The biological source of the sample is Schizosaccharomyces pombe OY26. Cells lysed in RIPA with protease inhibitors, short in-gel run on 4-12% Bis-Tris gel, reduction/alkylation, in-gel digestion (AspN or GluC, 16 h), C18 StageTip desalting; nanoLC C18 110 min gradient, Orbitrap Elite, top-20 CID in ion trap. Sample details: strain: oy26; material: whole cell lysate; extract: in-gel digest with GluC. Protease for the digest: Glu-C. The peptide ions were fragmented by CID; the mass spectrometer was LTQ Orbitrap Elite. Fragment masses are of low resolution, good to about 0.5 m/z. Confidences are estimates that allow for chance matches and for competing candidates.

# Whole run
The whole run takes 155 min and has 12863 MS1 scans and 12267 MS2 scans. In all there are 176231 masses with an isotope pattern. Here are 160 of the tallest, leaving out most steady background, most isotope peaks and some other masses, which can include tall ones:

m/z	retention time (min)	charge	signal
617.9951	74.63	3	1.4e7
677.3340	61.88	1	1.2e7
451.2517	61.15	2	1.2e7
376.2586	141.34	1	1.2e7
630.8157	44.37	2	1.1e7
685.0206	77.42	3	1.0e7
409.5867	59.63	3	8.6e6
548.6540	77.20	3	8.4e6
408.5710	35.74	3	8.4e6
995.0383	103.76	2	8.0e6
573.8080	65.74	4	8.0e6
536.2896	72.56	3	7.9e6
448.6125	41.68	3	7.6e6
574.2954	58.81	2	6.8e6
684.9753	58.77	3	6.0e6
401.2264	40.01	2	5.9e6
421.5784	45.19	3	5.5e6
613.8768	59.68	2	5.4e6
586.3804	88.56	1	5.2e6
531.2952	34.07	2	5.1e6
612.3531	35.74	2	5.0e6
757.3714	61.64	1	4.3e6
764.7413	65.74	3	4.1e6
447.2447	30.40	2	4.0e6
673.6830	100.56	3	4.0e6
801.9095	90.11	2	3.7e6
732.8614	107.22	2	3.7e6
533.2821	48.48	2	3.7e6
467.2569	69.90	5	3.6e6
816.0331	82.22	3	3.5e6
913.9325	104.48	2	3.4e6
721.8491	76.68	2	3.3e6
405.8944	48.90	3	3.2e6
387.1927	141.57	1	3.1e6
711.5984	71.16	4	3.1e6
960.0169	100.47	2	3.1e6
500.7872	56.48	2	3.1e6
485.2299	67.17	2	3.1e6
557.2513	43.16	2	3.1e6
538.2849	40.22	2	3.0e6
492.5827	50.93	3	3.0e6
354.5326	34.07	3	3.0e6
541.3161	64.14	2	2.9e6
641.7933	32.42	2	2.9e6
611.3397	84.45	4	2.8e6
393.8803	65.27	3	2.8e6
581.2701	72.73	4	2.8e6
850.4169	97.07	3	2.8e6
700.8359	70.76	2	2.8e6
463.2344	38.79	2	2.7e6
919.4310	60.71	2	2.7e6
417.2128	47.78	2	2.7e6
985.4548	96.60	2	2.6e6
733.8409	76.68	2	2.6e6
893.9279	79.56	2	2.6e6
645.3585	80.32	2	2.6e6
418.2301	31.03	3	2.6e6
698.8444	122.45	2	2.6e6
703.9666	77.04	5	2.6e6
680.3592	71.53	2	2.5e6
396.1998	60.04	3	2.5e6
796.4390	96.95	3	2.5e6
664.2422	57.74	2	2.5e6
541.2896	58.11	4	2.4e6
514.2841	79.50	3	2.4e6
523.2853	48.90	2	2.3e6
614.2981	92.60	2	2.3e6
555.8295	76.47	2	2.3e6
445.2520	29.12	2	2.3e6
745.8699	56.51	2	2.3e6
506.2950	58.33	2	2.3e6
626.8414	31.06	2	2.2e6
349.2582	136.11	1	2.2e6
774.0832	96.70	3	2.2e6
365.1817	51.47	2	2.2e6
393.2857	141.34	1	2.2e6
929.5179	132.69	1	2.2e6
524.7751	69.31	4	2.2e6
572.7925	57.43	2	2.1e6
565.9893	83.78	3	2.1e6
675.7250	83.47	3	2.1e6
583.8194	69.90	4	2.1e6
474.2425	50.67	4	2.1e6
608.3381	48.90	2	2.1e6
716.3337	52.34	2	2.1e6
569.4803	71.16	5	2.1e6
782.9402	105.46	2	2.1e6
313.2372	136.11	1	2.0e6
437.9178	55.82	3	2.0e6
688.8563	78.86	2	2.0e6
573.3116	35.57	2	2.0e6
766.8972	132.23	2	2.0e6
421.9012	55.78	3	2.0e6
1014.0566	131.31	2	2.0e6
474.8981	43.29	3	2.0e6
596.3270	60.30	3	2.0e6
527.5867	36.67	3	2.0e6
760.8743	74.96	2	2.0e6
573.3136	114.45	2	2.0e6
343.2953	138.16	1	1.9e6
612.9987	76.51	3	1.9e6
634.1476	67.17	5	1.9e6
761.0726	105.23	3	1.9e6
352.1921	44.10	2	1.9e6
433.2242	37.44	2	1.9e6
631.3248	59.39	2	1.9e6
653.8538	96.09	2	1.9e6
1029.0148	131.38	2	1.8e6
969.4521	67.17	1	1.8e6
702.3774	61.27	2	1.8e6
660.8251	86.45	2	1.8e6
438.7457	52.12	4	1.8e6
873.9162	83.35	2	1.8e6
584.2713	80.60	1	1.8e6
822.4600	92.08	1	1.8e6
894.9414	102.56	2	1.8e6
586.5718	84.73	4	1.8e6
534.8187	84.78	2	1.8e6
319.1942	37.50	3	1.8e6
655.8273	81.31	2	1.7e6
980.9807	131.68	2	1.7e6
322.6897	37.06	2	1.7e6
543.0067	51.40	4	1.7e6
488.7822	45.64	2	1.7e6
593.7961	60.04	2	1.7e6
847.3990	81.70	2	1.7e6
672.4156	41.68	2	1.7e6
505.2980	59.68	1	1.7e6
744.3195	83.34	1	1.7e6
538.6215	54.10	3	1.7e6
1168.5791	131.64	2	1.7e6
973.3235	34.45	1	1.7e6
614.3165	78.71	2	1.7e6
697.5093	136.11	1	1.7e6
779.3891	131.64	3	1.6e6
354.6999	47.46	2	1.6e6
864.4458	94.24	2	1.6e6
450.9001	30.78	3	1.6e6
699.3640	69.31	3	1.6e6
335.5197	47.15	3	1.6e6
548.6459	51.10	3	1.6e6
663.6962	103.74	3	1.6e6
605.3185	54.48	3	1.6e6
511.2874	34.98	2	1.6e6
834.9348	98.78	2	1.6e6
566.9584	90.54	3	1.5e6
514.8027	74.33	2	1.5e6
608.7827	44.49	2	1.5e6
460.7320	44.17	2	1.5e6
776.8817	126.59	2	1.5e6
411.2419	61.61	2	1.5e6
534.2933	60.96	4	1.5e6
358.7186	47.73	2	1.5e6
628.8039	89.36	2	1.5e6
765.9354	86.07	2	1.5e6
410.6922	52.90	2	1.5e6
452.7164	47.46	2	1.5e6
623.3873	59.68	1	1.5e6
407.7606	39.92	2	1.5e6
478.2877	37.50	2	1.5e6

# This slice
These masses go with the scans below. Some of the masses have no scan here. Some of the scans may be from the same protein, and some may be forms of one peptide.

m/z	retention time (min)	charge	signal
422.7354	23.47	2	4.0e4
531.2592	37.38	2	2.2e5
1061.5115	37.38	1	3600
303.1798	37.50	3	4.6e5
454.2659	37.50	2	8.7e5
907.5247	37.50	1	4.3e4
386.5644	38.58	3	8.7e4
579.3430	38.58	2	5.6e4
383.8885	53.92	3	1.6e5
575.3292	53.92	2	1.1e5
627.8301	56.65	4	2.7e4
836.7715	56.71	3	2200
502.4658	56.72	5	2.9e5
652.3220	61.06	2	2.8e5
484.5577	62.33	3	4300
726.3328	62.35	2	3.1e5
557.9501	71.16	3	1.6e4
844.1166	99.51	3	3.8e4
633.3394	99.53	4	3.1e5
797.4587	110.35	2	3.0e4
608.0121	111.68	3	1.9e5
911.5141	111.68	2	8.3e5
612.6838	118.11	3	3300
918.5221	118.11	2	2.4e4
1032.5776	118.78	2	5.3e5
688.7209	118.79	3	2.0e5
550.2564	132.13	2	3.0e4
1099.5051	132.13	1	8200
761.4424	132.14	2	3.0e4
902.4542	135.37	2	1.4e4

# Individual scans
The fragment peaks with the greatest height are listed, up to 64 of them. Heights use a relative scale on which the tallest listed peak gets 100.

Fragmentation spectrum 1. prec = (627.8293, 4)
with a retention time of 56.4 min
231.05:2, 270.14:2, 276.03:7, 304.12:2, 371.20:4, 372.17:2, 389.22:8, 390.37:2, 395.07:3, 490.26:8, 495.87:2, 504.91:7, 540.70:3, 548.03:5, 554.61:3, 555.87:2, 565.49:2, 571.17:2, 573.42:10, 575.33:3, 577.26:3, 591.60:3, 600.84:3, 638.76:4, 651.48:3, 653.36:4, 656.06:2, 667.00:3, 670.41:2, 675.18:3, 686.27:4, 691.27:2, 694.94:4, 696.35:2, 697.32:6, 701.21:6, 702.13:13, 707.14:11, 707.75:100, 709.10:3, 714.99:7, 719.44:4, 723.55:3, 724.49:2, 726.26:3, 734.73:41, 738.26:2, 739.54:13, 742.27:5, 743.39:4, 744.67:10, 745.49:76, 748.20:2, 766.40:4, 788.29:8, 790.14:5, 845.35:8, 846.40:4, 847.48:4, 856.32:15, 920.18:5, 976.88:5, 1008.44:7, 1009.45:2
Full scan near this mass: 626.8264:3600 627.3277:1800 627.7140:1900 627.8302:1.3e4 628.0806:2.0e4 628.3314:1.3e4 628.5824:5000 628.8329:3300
Proposed sequence: FKLPAIKNEPPKHYGPNSADRE [high]
Assignments: {"304.12": "y_2", "490.26": "y_4", "577.26": "y_5", "691.27": "y_6", "788.29": "y_7", "845.35": "y_8", "1008.44": "y_9", "573.42": "y_10^2", "734.73": "y_13^2", "856.32": "y_15^2", "707.75": "y_19^3", "745.49": "y_20^3", "389.22": "b_3", "670.41": "b_6", "371.20": "b_3-18", "653.36": "b_6-17", "390.37": "b_3 isotope", "846.40": "y_8 isotope", "1009.45": "y_9 isotope"}

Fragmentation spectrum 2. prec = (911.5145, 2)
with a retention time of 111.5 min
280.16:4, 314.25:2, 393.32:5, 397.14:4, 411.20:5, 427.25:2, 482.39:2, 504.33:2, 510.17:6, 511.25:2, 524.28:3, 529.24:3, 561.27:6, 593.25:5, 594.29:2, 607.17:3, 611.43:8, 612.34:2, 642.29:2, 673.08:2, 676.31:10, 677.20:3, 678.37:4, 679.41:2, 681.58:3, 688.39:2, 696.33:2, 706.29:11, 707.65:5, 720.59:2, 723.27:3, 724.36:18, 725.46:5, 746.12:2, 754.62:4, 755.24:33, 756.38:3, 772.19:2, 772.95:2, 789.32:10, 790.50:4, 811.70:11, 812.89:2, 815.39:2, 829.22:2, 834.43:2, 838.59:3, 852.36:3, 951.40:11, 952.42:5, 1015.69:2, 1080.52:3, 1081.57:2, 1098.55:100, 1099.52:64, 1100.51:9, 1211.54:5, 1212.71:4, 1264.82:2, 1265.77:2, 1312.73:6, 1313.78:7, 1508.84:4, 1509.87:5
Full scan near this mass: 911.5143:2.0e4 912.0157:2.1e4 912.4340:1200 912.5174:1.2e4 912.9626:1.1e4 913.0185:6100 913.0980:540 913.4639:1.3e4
Proposed sequence: AELPVTIPVIIDGKEVE [high]
Assignments: {"504.33": "y_4", "561.27": "y_5", "676.31": "y_6", "789.32": "y_7", "1098.55": "y_10", "1211.54": "y_11", "1312.73": "y_12", "1508.84": "y_14", "755.24": "y_14^2", "811.70": "y_15^2", "411.20": "b_4", "510.17": "b_5", "611.43": "b_6", "724.36": "b_7", "1080.52": "y_10-18", "393.32": "b_4-18", "593.25": "b_6-18", "1015.69": "b_10-18", "482.39": "a_5", "696.33": "a_7", "706.29": "b_7-18 or y_13^2", "511.25": "b_5 isotope", "612.34": "b_6 isotope", "677.20": "y_6 isotope", "725.46": "b_7 isotope", "790.50": "y_7 isotope", "1099.52": "y_10 isotope", "1212.71": "y_11 isotope"}

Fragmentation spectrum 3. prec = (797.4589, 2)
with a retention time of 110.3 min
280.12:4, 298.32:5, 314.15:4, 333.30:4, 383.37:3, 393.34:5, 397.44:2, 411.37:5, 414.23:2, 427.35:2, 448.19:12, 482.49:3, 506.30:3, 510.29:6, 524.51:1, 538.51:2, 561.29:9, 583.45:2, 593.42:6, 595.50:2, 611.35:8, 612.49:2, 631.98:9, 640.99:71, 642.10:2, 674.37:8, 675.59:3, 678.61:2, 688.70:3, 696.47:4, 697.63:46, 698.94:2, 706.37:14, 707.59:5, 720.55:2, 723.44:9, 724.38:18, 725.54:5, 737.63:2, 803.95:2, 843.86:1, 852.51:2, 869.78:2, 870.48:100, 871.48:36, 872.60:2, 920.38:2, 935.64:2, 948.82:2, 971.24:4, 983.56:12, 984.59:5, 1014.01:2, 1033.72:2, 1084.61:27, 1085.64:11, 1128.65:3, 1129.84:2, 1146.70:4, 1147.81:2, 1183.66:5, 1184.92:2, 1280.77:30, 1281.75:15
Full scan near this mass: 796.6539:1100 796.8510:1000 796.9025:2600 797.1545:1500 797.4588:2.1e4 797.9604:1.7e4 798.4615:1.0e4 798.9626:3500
Compared with scan 2, this peptide measures about 228.11 Da lighter. Shared peaks include scan 2's b_4, b_5, b_6 and b_7. Moved by the same mass: that scan's y_5 to 333.30 (y_3 here), y_6 to 448.19 (y_4 here), y_7 to 561.29 (y_5 here), y_10 to 870.48 (y_8 here), y_11 to 983.56 (y_9 here).
Proposed sequence: AELPVTIPVIIDGKE [high]
Assignments: {"333.30": "y_3", "448.19": "y_4", "561.29": "y_5", "674.37": "y_6", "870.48": "y_8", "983.56": "y_9", "1084.61": "y_10", "1183.66": "y_11", "1280.77": "y_12", "640.99": "y_12^2", "697.63": "y_13^2", "314.15": "b_3", "411.37": "b_4", "510.29": "b_5", "611.35": "b_6", "724.38": "b_7", "1146.70": "b_11", "852.51": "y_8-18", "631.98": "y_12-18^2", "393.34": "b_4-18", "593.42": "b_6-18", "706.37": "b_7-18", "1128.65": "b_11-18", "383.37": "a_4", "696.47": "a_7", "612.49": "b_6 isotope", "725.54": "b_7 isotope", "871.48": "y_8 isotope", "984.59": "y_9 isotope", "1085.64": "y_10 isotope", "1129.84": "b_11-18 isotope", "1147.81": "b_11 isotope", "1281.75": "y_12 isotope"}

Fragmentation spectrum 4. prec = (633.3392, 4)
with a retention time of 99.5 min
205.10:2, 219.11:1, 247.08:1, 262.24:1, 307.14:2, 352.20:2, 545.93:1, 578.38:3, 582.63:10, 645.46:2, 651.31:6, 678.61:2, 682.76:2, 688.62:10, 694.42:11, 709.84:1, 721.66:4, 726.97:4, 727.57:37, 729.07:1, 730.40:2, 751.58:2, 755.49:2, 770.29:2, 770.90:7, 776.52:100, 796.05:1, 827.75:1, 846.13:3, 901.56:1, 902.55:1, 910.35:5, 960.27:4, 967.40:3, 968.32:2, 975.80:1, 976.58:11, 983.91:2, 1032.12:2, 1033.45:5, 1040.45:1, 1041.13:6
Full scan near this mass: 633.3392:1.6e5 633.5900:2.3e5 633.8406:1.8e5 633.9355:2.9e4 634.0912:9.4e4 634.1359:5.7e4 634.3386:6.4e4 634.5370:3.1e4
Proposed sequence: GFFVEPTVLLSKNPKHDIFVNE [fairly high]
Assignments: {"770.90": "y_13^2", "694.42": "y_18^3", "776.52": "y_20^3", "352.20": "b_3"}

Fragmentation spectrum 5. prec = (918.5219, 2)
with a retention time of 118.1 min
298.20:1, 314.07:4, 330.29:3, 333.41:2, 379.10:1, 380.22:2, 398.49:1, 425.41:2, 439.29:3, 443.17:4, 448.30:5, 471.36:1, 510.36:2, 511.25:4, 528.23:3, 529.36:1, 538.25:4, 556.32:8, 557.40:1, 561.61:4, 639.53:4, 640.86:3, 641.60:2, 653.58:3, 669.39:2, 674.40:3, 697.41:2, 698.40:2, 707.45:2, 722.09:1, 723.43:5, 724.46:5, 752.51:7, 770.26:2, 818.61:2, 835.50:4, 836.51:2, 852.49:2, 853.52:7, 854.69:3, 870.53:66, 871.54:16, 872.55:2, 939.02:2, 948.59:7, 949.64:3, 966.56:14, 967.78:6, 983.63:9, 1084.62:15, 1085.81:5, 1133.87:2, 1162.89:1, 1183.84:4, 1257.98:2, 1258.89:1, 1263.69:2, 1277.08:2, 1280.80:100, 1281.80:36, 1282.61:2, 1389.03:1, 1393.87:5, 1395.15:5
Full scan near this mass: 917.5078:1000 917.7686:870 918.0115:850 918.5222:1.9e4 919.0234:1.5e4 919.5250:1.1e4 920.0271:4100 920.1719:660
Against scan 3, this peptide measures about 242.13 Da heavier. Shared peaks include that scan's y_6, y_8, y_9, y_10, y_11, y_12, y_12^2 and y_13^2. Moved by the same mass: that scan's b_3 to 556.32 (b_5 here), b_5 to 752.51 (b_7 here), b_7 to 966.56 (b_9 here).
Proposed sequence: LEAELPVTIPVIIDGKE [high]
Assignments: {"448.30": "y_4", "674.40": "y_6", "870.53": "y_8", "983.63": "y_9", "1084.62": "y_10", "1183.84": "y_11", "1280.80": "y_12", "640.86": "y_12^2", "1393.87": "y_13", "697.41": "y_13^2", "443.17": "b_4", "556.32": "b_5", "752.51": "b_7", "966.56": "b_9", "538.25": "b_5-18", "835.50": "b_8-18", "948.59": "b_9-18", "724.46": "a_7", "557.40": "b_5 isotope", "836.51": "b_8-18 isotope", "871.54": "y_8 isotope", "949.64": "b_9-18 isotope", "1085.81": "y_10 isotope", "1281.80": "y_12 isotope"}

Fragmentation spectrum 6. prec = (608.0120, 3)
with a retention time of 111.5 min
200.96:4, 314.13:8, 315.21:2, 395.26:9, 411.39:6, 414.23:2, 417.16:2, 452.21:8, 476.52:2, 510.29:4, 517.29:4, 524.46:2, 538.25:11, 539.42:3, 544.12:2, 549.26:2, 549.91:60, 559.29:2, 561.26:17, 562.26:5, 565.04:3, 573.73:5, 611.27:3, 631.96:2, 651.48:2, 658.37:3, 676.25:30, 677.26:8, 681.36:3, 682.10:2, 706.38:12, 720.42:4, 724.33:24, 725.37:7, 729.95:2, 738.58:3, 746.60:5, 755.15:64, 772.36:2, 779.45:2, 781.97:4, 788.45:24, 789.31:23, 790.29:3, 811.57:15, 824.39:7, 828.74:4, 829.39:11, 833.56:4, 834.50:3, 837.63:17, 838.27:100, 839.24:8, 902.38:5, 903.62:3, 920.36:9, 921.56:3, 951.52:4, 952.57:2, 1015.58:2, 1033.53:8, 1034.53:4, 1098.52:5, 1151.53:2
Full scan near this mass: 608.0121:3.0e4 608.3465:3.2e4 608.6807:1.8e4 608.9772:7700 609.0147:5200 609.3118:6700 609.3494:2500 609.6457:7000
The same neutral mass as scan 2, in a different charge state and at about the same time. Shared peaks include scan 2's b_6, b_7, y_5, y_6, y_7, y_10, y_14^2 and y_15^2.
Proposed sequence: AELPVTIPVIIDGKEVE [high]
Assignments: {"561.26": "y_5", "676.25": "y_6", "789.31": "y_7", "395.26": "y_7^2", "902.38": "y_8", "1098.52": "y_10", "549.91": "y_10^2", "755.15": "y_14^2", "811.57": "y_15^2", "200.96": "b_2", "314.13": "b_3", "510.29": "b_5", "611.27": "b_6", "724.33": "b_7", "920.36": "b_9", "1033.53": "b_10", "517.29": "b_10^2", "788.45": "b_15^2", "838.27": "b_16^2", "772.36": "y_7-17", "1015.58": "b_10-18", "706.38": "b_7-18 or y_13^2", "829.39": "b_16-17^2 or b_16-18^2", "562.26": "y_5 isotope", "677.26": "y_6 isotope", "725.37": "b_7 isotope", "790.29": "y_7 isotope", "921.56": "b_9 isotope", "1034.53": "b_10 isotope"}

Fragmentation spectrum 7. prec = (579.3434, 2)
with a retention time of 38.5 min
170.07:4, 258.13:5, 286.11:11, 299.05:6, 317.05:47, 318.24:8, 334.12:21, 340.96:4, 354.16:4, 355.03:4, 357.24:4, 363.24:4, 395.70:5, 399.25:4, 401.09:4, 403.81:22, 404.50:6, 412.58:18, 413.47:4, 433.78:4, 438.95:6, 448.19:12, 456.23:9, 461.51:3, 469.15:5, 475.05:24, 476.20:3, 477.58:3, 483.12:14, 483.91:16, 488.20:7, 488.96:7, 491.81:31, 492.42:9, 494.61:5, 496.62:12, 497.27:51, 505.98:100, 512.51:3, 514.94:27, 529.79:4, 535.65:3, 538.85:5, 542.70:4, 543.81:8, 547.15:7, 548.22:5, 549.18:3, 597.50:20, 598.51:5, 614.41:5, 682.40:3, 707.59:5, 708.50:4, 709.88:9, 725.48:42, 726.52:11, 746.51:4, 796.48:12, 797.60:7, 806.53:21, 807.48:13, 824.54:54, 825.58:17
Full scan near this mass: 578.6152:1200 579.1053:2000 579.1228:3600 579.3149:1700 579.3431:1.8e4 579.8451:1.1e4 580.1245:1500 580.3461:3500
Proposed sequence: AALRGKKVWE [high]
Assignments: {"334.12": "y_2", "746.51": "y_6", "543.81": "y_9^2", "597.50": "b_6", "725.48": "b_7", "824.54": "b_8", "505.98": "b_9^2", "806.53": "b_8-18", "598.51": "b_6 isotope", "726.52": "b_7 isotope", "825.58": "b_8 isotope"}

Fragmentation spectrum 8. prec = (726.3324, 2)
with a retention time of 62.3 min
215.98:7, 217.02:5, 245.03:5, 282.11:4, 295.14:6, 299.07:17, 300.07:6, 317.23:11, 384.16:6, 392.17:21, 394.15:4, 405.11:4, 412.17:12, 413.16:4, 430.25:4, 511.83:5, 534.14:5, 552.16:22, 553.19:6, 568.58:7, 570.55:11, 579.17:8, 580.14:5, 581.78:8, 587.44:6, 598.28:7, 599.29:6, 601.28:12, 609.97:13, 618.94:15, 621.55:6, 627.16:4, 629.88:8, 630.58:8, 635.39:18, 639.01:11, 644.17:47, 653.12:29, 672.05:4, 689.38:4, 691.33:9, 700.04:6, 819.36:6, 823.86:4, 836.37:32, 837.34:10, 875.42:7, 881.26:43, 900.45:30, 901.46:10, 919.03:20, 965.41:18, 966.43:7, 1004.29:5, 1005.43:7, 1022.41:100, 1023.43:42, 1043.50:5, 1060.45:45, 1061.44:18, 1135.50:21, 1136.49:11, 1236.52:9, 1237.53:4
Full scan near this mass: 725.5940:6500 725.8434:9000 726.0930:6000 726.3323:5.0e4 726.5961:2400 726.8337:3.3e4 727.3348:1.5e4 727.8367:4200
Proposed sequence: TNTIGEQRC[+57.0215]PFE [high]
Assignments: {"295.14": "y_2", "392.17": "y_3", "552.16": "y_4", "836.37": "y_6", "965.41": "y_7", "1022.41": "y_8", "511.83": "y_8^2", "1135.50": "y_9", "1236.52": "y_10", "618.94": "y_10^2", "215.98": "b_2", "317.23": "b_3", "430.25": "b_4", "900.45": "b_8", "1060.45": "b_9", "534.14": "y_4-18", "691.33": "y_5-17", "819.36": "y_6-17", "1005.43": "y_8-17", "609.97": "y_10-18^2", "299.07": "b_3-18", "412.17": "b_4-18", "598.28": "b_6-18", "1043.50": "b_9-17", "553.19": "y_4 isotope", "837.34": "y_6 isotope", "901.46": "b_8 isotope", "966.43": "y_7 isotope", "1023.43": "y_8 isotope", "1061.44": "b_9 isotope", "1136.49": "y_9 isotope", "1237.53": "y_10 isotope"}

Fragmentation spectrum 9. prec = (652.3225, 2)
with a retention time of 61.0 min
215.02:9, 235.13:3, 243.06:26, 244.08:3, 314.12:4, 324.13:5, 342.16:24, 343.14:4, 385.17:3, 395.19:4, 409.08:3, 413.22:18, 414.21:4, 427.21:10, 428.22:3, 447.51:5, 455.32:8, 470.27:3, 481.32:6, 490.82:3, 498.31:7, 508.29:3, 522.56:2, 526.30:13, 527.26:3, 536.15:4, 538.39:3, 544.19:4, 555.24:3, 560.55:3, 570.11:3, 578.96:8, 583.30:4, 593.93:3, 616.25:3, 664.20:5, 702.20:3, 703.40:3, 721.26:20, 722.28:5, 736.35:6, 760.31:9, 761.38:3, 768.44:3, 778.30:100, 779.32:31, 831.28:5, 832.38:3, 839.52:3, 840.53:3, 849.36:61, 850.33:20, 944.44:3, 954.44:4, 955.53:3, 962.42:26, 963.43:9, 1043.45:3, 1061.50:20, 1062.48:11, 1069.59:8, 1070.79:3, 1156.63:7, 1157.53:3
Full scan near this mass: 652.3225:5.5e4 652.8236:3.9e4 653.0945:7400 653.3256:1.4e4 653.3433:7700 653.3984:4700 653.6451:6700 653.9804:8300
Proposed sequence: IEVLAGGKADDSE [high]
Assignments: {"235.13": "y_2", "536.15": "y_5", "664.20": "y_6", "721.26": "y_7", "778.30": "y_8", "849.36": "y_9", "962.42": "y_10", "1061.50": "y_11", "243.06": "b_2", "342.16": "b_3", "455.32": "b_4", "526.30": "b_5", "583.30": "b_6", "768.44": "b_8", "839.52": "b_9", "954.44": "b_10", "1069.59": "b_11", "1156.63": "b_12", "578.96": "b_12^2", "760.31": "y_8-18", "831.28": "y_9-18", "944.44": "y_10-18", "1043.45": "y_11-18", "324.13": "b_3-18", "508.29": "b_5-18", "215.02": "a_2", "314.12": "a_3", "427.21": "a_4", "498.31": "a_5", "527.26": "b_5 isotope", "722.28": "y_7 isotope", "779.32": "y_8 isotope", "850.33": "y_9 isotope", "955.53": "b_10 isotope", "963.43": "y_10 isotope", "1062.48": "y_11 isotope", "1070.79": "b_11 isotope", "1157.53": "b_12 isotope"}

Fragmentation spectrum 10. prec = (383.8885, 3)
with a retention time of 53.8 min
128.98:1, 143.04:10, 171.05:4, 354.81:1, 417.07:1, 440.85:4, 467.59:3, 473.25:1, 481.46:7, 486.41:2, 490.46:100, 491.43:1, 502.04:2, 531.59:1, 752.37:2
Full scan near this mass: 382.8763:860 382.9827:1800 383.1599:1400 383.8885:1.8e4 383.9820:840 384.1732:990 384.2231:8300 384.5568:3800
Proposed sequence: GIVKAYKELE [fairly high]
Assignments: {"752.37": "y_6", "440.85": "y_7^2", "490.46": "y_8^2", "171.05": "b_2", "502.04": "b_9^2", "481.46": "y_8-18^2", "143.04": "a_2"}

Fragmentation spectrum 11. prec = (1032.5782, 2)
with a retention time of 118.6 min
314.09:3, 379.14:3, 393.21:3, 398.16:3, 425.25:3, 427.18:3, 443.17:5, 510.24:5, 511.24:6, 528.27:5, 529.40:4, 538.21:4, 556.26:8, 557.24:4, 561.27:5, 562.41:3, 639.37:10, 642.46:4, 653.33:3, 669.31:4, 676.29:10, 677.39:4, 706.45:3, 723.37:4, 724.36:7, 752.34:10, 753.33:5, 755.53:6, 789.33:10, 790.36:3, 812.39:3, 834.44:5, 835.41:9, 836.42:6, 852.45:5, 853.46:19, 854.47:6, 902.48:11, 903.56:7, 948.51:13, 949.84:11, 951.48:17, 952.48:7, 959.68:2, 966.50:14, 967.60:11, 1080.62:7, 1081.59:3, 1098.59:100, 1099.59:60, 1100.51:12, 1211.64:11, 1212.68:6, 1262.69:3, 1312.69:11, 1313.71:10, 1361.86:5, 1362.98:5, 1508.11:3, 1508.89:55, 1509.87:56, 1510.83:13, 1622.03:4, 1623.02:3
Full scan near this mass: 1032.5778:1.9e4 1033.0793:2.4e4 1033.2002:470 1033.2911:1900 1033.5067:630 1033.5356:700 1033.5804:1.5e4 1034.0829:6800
Relative to scan 5, the neutral mass is about 228.11 Da heavier. The peaks in common include scan 5's b_4, b_5, b_7 and b_9. Moved by the same mass: that scan's y_4 to 676.29 (y_6 here), y_6 to 902.48 (y_8 here), y_8 to 1098.59 (y_10 here), y_9 to 1211.64 (y_11 here), y_10 to 1312.69 (y_12 here).
Proposed sequence: LEAELPVTIPVIIDGKEVE [high]
Assignments: {"561.27": "y_5", "676.29": "y_6", "789.33": "y_7", "902.48": "y_8", "1098.59": "y_10", "1211.64": "y_11", "1312.69": "y_12", "706.45": "y_13^2", "1508.89": "y_14", "1622.03": "y_15", "314.09": "b_3", "443.17": "b_4", "556.26": "b_5", "653.33": "b_6", "752.34": "b_7", "853.46": "b_8", "966.50": "b_9", "1080.62": "y_10-18", "425.25": "b_4-18", "538.21": "b_5-18", "835.41": "b_8-18", "948.51": "b_9-18", "528.27": "a_5", "724.36": "a_7", "557.24": "b_5 isotope", "677.39": "y_6 isotope", "753.33": "b_7 isotope", "790.36": "y_7 isotope", "836.42": "b_8-18 isotope", "854.47": "b_8 isotope", "903.56": "y_8 isotope", "1099.59": "y_10 isotope", "1212.68": "y_11 isotope", "1313.71": "y_12 isotope", "1509.87": "y_14 isotope", "1623.02": "y_15 isotope"}

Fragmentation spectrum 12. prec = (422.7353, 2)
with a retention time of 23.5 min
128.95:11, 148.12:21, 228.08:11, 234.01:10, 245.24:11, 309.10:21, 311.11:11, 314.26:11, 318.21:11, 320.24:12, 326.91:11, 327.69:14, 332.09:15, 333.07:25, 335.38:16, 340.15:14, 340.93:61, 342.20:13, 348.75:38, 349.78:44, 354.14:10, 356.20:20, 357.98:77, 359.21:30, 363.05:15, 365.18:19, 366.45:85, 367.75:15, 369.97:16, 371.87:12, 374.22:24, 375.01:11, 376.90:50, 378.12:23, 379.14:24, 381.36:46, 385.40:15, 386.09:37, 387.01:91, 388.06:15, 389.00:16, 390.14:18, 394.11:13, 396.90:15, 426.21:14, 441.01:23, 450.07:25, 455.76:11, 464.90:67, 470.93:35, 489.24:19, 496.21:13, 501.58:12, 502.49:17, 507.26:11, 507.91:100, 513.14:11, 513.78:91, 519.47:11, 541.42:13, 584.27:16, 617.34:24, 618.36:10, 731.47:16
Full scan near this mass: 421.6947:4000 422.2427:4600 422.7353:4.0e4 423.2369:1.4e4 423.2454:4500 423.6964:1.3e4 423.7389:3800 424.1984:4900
Proposed sequence: unidentified

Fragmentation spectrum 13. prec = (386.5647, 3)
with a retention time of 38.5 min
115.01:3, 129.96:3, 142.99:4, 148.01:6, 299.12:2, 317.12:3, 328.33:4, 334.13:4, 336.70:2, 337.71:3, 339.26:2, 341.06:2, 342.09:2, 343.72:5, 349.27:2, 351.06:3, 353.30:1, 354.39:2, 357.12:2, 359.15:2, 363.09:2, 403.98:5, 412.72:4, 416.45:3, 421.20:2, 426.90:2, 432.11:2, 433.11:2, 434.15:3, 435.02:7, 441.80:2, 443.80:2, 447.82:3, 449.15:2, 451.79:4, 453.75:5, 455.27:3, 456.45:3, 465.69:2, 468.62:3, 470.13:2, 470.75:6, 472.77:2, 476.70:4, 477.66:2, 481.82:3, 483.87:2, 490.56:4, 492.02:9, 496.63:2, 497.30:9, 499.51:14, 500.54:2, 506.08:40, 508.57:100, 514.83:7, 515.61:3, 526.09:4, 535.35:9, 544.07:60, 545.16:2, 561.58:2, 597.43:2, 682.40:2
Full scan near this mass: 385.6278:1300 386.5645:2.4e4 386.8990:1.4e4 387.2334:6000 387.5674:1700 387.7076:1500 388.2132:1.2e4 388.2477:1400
The same neutral mass as scan 7, at another charge and at about the same time. Shared peaks include that scan's b_9^2, y_2 and y_9^2.
Proposed sequence: AALRGKKVWE [high]
Assignments: {"148.01": "y_1", "334.13": "y_2", "451.79": "y_7^2", "508.57": "y_8^2", "544.07": "y_9^2", "142.99": "b_2", "506.08": "b_9^2", "499.51": "y_8-18^2", "497.30": "b_9-17^2 or b_9-18^2"}

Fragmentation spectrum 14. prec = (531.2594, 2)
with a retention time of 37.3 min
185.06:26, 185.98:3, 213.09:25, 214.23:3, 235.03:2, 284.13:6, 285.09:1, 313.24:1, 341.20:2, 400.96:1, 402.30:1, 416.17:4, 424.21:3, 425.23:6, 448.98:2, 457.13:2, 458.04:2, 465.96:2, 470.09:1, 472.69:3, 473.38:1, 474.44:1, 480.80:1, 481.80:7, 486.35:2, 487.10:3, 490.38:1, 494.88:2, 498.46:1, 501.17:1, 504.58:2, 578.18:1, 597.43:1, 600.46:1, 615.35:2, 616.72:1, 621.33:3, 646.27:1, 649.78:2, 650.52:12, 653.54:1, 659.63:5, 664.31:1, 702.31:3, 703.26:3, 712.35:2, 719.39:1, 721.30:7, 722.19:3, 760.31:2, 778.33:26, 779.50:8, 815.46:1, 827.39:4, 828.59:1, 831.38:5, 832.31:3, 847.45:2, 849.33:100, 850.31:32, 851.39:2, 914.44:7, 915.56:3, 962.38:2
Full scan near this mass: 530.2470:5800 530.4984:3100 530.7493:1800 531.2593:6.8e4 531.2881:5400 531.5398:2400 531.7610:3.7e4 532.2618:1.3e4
Against scan 9, this peptide measures about 242.13 Da lighter. Shared peaks include scan 9's y_2, y_7, y_8, y_9 and y_10. Moved by the same mass: scan 9's b_4 to 213.09 (b_2 here), b_5 to 284.13 (b_3 here), b_10 to 712.35 (b_8 here), b_11 to 827.39 (b_9 here), b_12 to 914.44 (b_10 here).
Proposed sequence: VLAGGKADDSE [high]
Assignments: {"235.03": "y_2", "721.30": "y_7", "778.33": "y_8", "849.33": "y_9", "425.23": "y_9^2", "962.38": "y_10", "481.80": "y_10^2", "213.09": "b_2", "284.13": "b_3", "712.35": "b_8", "827.39": "b_9", "914.44": "b_10", "760.31": "y_8-18", "831.38": "y_9-18", "185.06": "a_2", "722.19": "y_7 isotope", "779.50": "y_8 isotope", "850.31": "y_9 isotope", "915.56": "b_10 isotope"}

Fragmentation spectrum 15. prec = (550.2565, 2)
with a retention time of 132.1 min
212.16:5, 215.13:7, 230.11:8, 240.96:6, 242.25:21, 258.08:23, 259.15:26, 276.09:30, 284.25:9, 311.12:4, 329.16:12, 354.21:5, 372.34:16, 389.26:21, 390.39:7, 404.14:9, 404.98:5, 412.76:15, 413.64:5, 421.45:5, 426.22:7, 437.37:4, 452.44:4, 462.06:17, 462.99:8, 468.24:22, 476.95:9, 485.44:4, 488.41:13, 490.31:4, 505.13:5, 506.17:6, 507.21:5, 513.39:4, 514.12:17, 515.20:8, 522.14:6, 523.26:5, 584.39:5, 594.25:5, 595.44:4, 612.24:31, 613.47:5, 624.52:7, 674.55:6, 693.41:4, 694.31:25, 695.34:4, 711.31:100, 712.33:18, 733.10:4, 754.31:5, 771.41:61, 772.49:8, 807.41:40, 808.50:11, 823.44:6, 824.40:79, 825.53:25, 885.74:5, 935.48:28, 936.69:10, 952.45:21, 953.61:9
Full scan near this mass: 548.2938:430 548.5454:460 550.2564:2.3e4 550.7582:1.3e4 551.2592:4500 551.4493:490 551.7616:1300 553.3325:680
Proposed sequence: [+42.0106]-GDNPWVLQE [high]
Assignments: {"276.09": "y_2", "389.26": "y_3", "488.41": "y_4", "771.41": "y_6", "215.13": "b_2", "329.16": "b_3", "426.22": "b_4", "612.24": "b_5", "711.31": "b_6", "824.40": "b_7", "952.45": "b_8", "258.08": "y_2-18", "259.15": "y_2-17", "754.31": "y_6-17", "311.12": "b_3-18", "594.25": "b_5-18", "694.31": "b_6-17", "807.41": "b_7-17", "935.48": "b_8-17", "390.39": "y_3 isotope", "695.34": "b_6-17 isotope", "712.33": "b_6 isotope", "772.49": "y_6 isotope", "808.50": "b_7-17 isotope", "825.53": "b_7 isotope", "953.61": "b_8 isotope"}

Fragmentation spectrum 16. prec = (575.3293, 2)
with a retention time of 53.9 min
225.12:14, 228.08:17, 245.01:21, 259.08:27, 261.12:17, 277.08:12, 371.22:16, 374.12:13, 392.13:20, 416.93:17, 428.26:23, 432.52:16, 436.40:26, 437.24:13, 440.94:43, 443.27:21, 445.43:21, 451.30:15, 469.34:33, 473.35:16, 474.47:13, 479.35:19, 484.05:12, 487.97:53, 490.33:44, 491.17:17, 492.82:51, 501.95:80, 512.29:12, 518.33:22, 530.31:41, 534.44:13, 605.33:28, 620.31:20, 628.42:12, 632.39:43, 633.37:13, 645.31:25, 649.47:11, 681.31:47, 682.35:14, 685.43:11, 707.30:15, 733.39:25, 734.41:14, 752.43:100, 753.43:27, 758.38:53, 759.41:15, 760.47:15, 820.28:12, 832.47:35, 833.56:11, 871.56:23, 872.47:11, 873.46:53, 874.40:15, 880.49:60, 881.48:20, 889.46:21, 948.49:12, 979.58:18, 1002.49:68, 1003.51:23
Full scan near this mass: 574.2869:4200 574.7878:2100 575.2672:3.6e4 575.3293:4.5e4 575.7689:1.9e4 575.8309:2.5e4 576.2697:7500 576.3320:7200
The same neutral mass as scan 10, in a different charge state and at about the same time. Recurring here: that scan's b_9^2, y_6, y_7^2 and y_8^2.
Proposed sequence: GIVKAYKELE [high]
Assignments: {"261.12": "y_2", "518.33": "y_4", "681.31": "y_5", "752.43": "y_6", "880.49": "y_7", "440.94": "y_7^2", "979.58": "y_8", "490.33": "y_8^2", "469.34": "b_5", "632.39": "b_6", "760.47": "b_7", "889.46": "b_8", "1002.49": "b_9", "501.95": "b_9^2", "451.30": "b_5-18", "871.56": "b_8-18", "633.37": "b_6 isotope", "682.35": "y_5 isotope", "753.43": "y_6 isotope", "881.48": "y_7 isotope", "1003.51": "b_9 isotope"}

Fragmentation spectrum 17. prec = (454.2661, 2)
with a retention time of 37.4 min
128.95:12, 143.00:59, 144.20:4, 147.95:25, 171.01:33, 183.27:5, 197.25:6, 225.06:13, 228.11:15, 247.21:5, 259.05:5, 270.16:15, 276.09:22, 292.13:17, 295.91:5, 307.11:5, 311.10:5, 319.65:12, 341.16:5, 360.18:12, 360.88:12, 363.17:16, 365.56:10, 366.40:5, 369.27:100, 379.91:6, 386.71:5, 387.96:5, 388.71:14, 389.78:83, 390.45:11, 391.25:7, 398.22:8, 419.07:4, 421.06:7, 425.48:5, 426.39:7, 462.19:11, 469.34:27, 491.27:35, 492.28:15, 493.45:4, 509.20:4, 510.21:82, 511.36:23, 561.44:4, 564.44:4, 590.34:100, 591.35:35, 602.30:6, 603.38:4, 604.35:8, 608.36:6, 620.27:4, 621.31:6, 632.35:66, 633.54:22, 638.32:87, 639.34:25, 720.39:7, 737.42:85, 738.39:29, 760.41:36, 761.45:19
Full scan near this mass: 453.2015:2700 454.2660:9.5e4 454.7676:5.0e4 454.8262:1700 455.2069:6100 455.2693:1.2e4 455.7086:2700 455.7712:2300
Against scan 10, the neutral mass is about 242.13 Da lighter. Recurring here: that scan's b_2. Shifted by that mass, divided by the ion's charge: that scan's y_6 to 510.21 (y_4 here), y_7^2 to 319.65 (y_5^2 here), y_8^2 to 369.27 (y_6^2 here).
Proposed sequence: GIVKAYKE [high]
Assignments: {"147.95": "y_1", "276.09": "y_2", "510.21": "y_4", "638.32": "y_5", "319.65": "y_5^2", "737.42": "y_6", "369.27": "y_6^2", "171.01": "b_2", "270.16": "b_3", "398.22": "b_4", "469.34": "b_5", "632.35": "b_6", "760.41": "b_7", "259.05": "y_2-17", "620.27": "y_5-18", "621.31": "y_5-17", "720.39": "y_6-17", "143.00": "a_2", "604.35": "a_6", "511.36": "y_4 isotope", "633.54": "b_6 isotope", "639.34": "y_5 isotope", "738.39": "y_6 isotope", "761.45": "b_7 isotope"}

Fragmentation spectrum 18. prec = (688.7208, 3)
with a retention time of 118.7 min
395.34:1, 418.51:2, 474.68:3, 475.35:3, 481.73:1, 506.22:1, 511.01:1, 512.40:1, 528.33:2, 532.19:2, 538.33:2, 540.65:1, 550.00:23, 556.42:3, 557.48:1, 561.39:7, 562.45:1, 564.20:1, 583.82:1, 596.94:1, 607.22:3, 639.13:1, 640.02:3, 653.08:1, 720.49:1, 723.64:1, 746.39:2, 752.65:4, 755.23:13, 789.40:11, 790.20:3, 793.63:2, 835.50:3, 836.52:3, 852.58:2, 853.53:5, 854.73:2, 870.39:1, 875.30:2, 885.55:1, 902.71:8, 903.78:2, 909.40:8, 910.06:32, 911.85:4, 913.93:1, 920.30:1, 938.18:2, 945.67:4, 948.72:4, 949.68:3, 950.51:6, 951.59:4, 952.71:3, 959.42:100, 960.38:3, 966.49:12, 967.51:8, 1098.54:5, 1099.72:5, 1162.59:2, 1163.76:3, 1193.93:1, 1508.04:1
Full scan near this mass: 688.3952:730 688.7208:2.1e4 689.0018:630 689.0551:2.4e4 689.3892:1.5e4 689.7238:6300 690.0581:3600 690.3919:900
Same neutral mass as scan 11, in a different charge state and at about the same time. Recurring here: scan 11's b_5, b_8, b_9, y_5, y_7 and y_10.
Proposed sequence: LEAELPVTIPVIIDGKEVE [high]
Assignments: {"561.39": "y_5", "789.40": "y_7", "1098.54": "y_10", "550.00": "y_10^2", "755.23": "y_14^2", "911.85": "y_17^2", "556.42": "b_5", "853.53": "b_8", "966.49": "b_9", "1162.59": "b_11", "959.42": "b_18^2", "538.33": "b_5-18", "835.50": "b_8-18", "902.71": "y_8 or y_17-18^2", "557.48": "b_5 isotope", "562.45": "y_5 isotope", "790.20": "y_7 isotope", "967.51": "b_9 isotope"}

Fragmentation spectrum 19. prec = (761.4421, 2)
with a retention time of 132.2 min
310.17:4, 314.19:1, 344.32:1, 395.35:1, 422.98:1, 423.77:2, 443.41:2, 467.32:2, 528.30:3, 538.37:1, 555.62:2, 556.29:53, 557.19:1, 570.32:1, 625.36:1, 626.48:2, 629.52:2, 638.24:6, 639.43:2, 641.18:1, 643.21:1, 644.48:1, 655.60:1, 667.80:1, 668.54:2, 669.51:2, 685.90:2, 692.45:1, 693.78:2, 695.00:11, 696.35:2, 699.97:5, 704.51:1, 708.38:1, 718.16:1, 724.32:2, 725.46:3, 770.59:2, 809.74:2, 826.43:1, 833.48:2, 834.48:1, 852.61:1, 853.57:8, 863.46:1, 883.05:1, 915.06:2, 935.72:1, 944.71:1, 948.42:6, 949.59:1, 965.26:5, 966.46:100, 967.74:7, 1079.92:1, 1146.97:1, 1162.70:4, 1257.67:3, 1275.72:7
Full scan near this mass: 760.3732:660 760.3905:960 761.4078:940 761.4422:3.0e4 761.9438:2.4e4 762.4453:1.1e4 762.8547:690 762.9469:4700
Proposed sequence: LEAELPVTIPVIID [high]
Assignments: {"669.51": "y_6", "853.57": "b_8", "1162.70": "b_11", "1275.72": "b_12", "695.00": "b_13^2", "1257.67": "b_12-18", "528.30": "a_5", "556.29": "y_5 or b_5", "966.46": "y_9 or b_9"}

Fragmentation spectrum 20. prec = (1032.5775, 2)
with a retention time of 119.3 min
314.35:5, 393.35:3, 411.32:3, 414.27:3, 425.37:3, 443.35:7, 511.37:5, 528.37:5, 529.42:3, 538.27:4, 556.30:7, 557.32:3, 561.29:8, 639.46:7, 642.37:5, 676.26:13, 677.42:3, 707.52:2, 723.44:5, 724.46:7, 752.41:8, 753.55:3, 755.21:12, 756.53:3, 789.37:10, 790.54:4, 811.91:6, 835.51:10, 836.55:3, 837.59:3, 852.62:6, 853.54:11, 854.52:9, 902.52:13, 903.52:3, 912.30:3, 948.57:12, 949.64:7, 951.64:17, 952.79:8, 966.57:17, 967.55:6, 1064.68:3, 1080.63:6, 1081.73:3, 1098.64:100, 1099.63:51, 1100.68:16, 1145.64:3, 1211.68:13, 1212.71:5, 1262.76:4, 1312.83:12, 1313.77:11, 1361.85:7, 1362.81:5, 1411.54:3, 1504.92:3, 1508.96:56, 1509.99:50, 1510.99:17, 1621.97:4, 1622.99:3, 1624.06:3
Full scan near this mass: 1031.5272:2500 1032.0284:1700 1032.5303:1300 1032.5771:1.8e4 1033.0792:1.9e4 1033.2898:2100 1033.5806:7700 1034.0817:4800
Same neutral mass as scan 18, at another charge. Recurring here: scan 18's b_5, b_8, b_9, y_5, y_7, y_10 and y_14^2.
Proposed sequence: LEAELPVTIPVIIDGKEVE [high]
Assignments: {"561.29": "y_5", "676.26": "y_6", "789.37": "y_7", "902.52": "y_8", "1098.64": "y_10", "1211.68": "y_11", "1312.83": "y_12", "1508.96": "y_14", "755.21": "y_14^2", "1621.97": "y_15", "443.35": "b_4", "556.30": "b_5", "752.41": "b_7", "853.54": "b_8", "966.57": "b_9", "1080.63": "y_10-18", "538.27": "b_5-18", "835.51": "b_8-18", "948.57": "b_9-18", "1145.64": "b_11-17", "528.37": "a_5", "724.46": "a_7", "557.32": "b_5 isotope", "677.42": "y_6 isotope", "753.55": "b_7 isotope", "790.54": "y_7 isotope", "836.55": "b_8-18 isotope", "903.52": "y_8 isotope", "949.64": "b_9-18 isotope", "967.55": "b_9 isotope", "1081.73": "y_10-18 isotope", "1099.63": "y_10 isotope", "1212.71": "y_11 isotope", "1313.77": "y_12 isotope", "1509.99": "y_14 isotope", "1622.99": "y_15 isotope"}

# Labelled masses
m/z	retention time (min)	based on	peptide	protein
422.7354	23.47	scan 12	no label	-
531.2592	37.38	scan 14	VLAGGKADDSE	SPBC24C6.04
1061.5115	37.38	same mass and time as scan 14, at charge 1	VLAGGKADDSE	SPBC24C6.04
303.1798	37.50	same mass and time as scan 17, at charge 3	GIVKAYKE	SPBC24C6.04
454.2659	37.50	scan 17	GIVKAYKE	SPBC24C6.04
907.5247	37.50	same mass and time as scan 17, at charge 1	GIVKAYKE	SPBC24C6.04
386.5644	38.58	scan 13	AALRGKKVWE	SPBC24C6.04
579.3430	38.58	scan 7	AALRGKKVWE	SPBC24C6.04
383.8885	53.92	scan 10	GIVKAYKELE	SPBC24C6.04
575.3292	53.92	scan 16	GIVKAYKELE	SPBC24C6.04
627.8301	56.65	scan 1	FKLPAIKNEPPKHYGPNSADRE	SPBC24C6.04
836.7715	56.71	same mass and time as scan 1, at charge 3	FKLPAIKNEPPKHYGPNSADRE	SPBC24C6.04
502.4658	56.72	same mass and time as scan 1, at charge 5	FKLPAIKNEPPKHYGPNSADRE	SPBC24C6.04
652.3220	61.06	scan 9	IEVLAGGKADDSE	SPBC24C6.04
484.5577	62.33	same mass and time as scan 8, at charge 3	TNTIGEQRC[+57.0215]PFE	SPBC24C6.04
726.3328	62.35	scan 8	TNTIGEQRC[+57.0215]PFE	SPBC24C6.04
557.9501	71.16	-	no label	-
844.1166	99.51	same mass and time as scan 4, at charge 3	GFFVEPTVLLSKNPKHDIFVNE	SPBC24C6.04
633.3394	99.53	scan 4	GFFVEPTVLLSKNPKHDIFVNE	SPBC24C6.04
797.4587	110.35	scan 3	AELPVTIPVIIDGKE	SPBC24C6.04
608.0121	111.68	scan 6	AELPVTIPVIIDGKEVE	SPBC24C6.04
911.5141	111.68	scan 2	AELPVTIPVIIDGKEVE	SPBC24C6.04
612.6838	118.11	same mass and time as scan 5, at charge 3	LEAELPVTIPVIIDGKE	SPBC24C6.04
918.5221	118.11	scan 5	LEAELPVTIPVIIDGKE	SPBC24C6.04
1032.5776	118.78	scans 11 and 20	LEAELPVTIPVIIDGKEVE	SPBC24C6.04
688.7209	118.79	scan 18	LEAELPVTIPVIIDGKEVE	SPBC24C6.04
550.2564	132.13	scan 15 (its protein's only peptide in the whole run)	[+42.0106]-GDNPWVLQE	kap104 (rests on one peptide)
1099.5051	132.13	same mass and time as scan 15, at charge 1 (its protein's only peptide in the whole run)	[+42.0106]-GDNPWVLQE	kap104 (rests on one peptide)
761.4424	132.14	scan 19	LEAELPVTIPVIID	SPBC24C6.04
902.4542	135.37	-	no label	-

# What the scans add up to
- Scans 1, 2, 3, 4, 5, 6, 7, 8, 9, 10, 11, 13, 14, 16, 17, 18, 19 and 20: 13 peptides of Probable delta-1-pyrroline-5-carboxylate dehydrogenase (SPBC24C6.04, O74766). These scans cover residues 7-67, 89-98 and 398-432 of its 548 residues.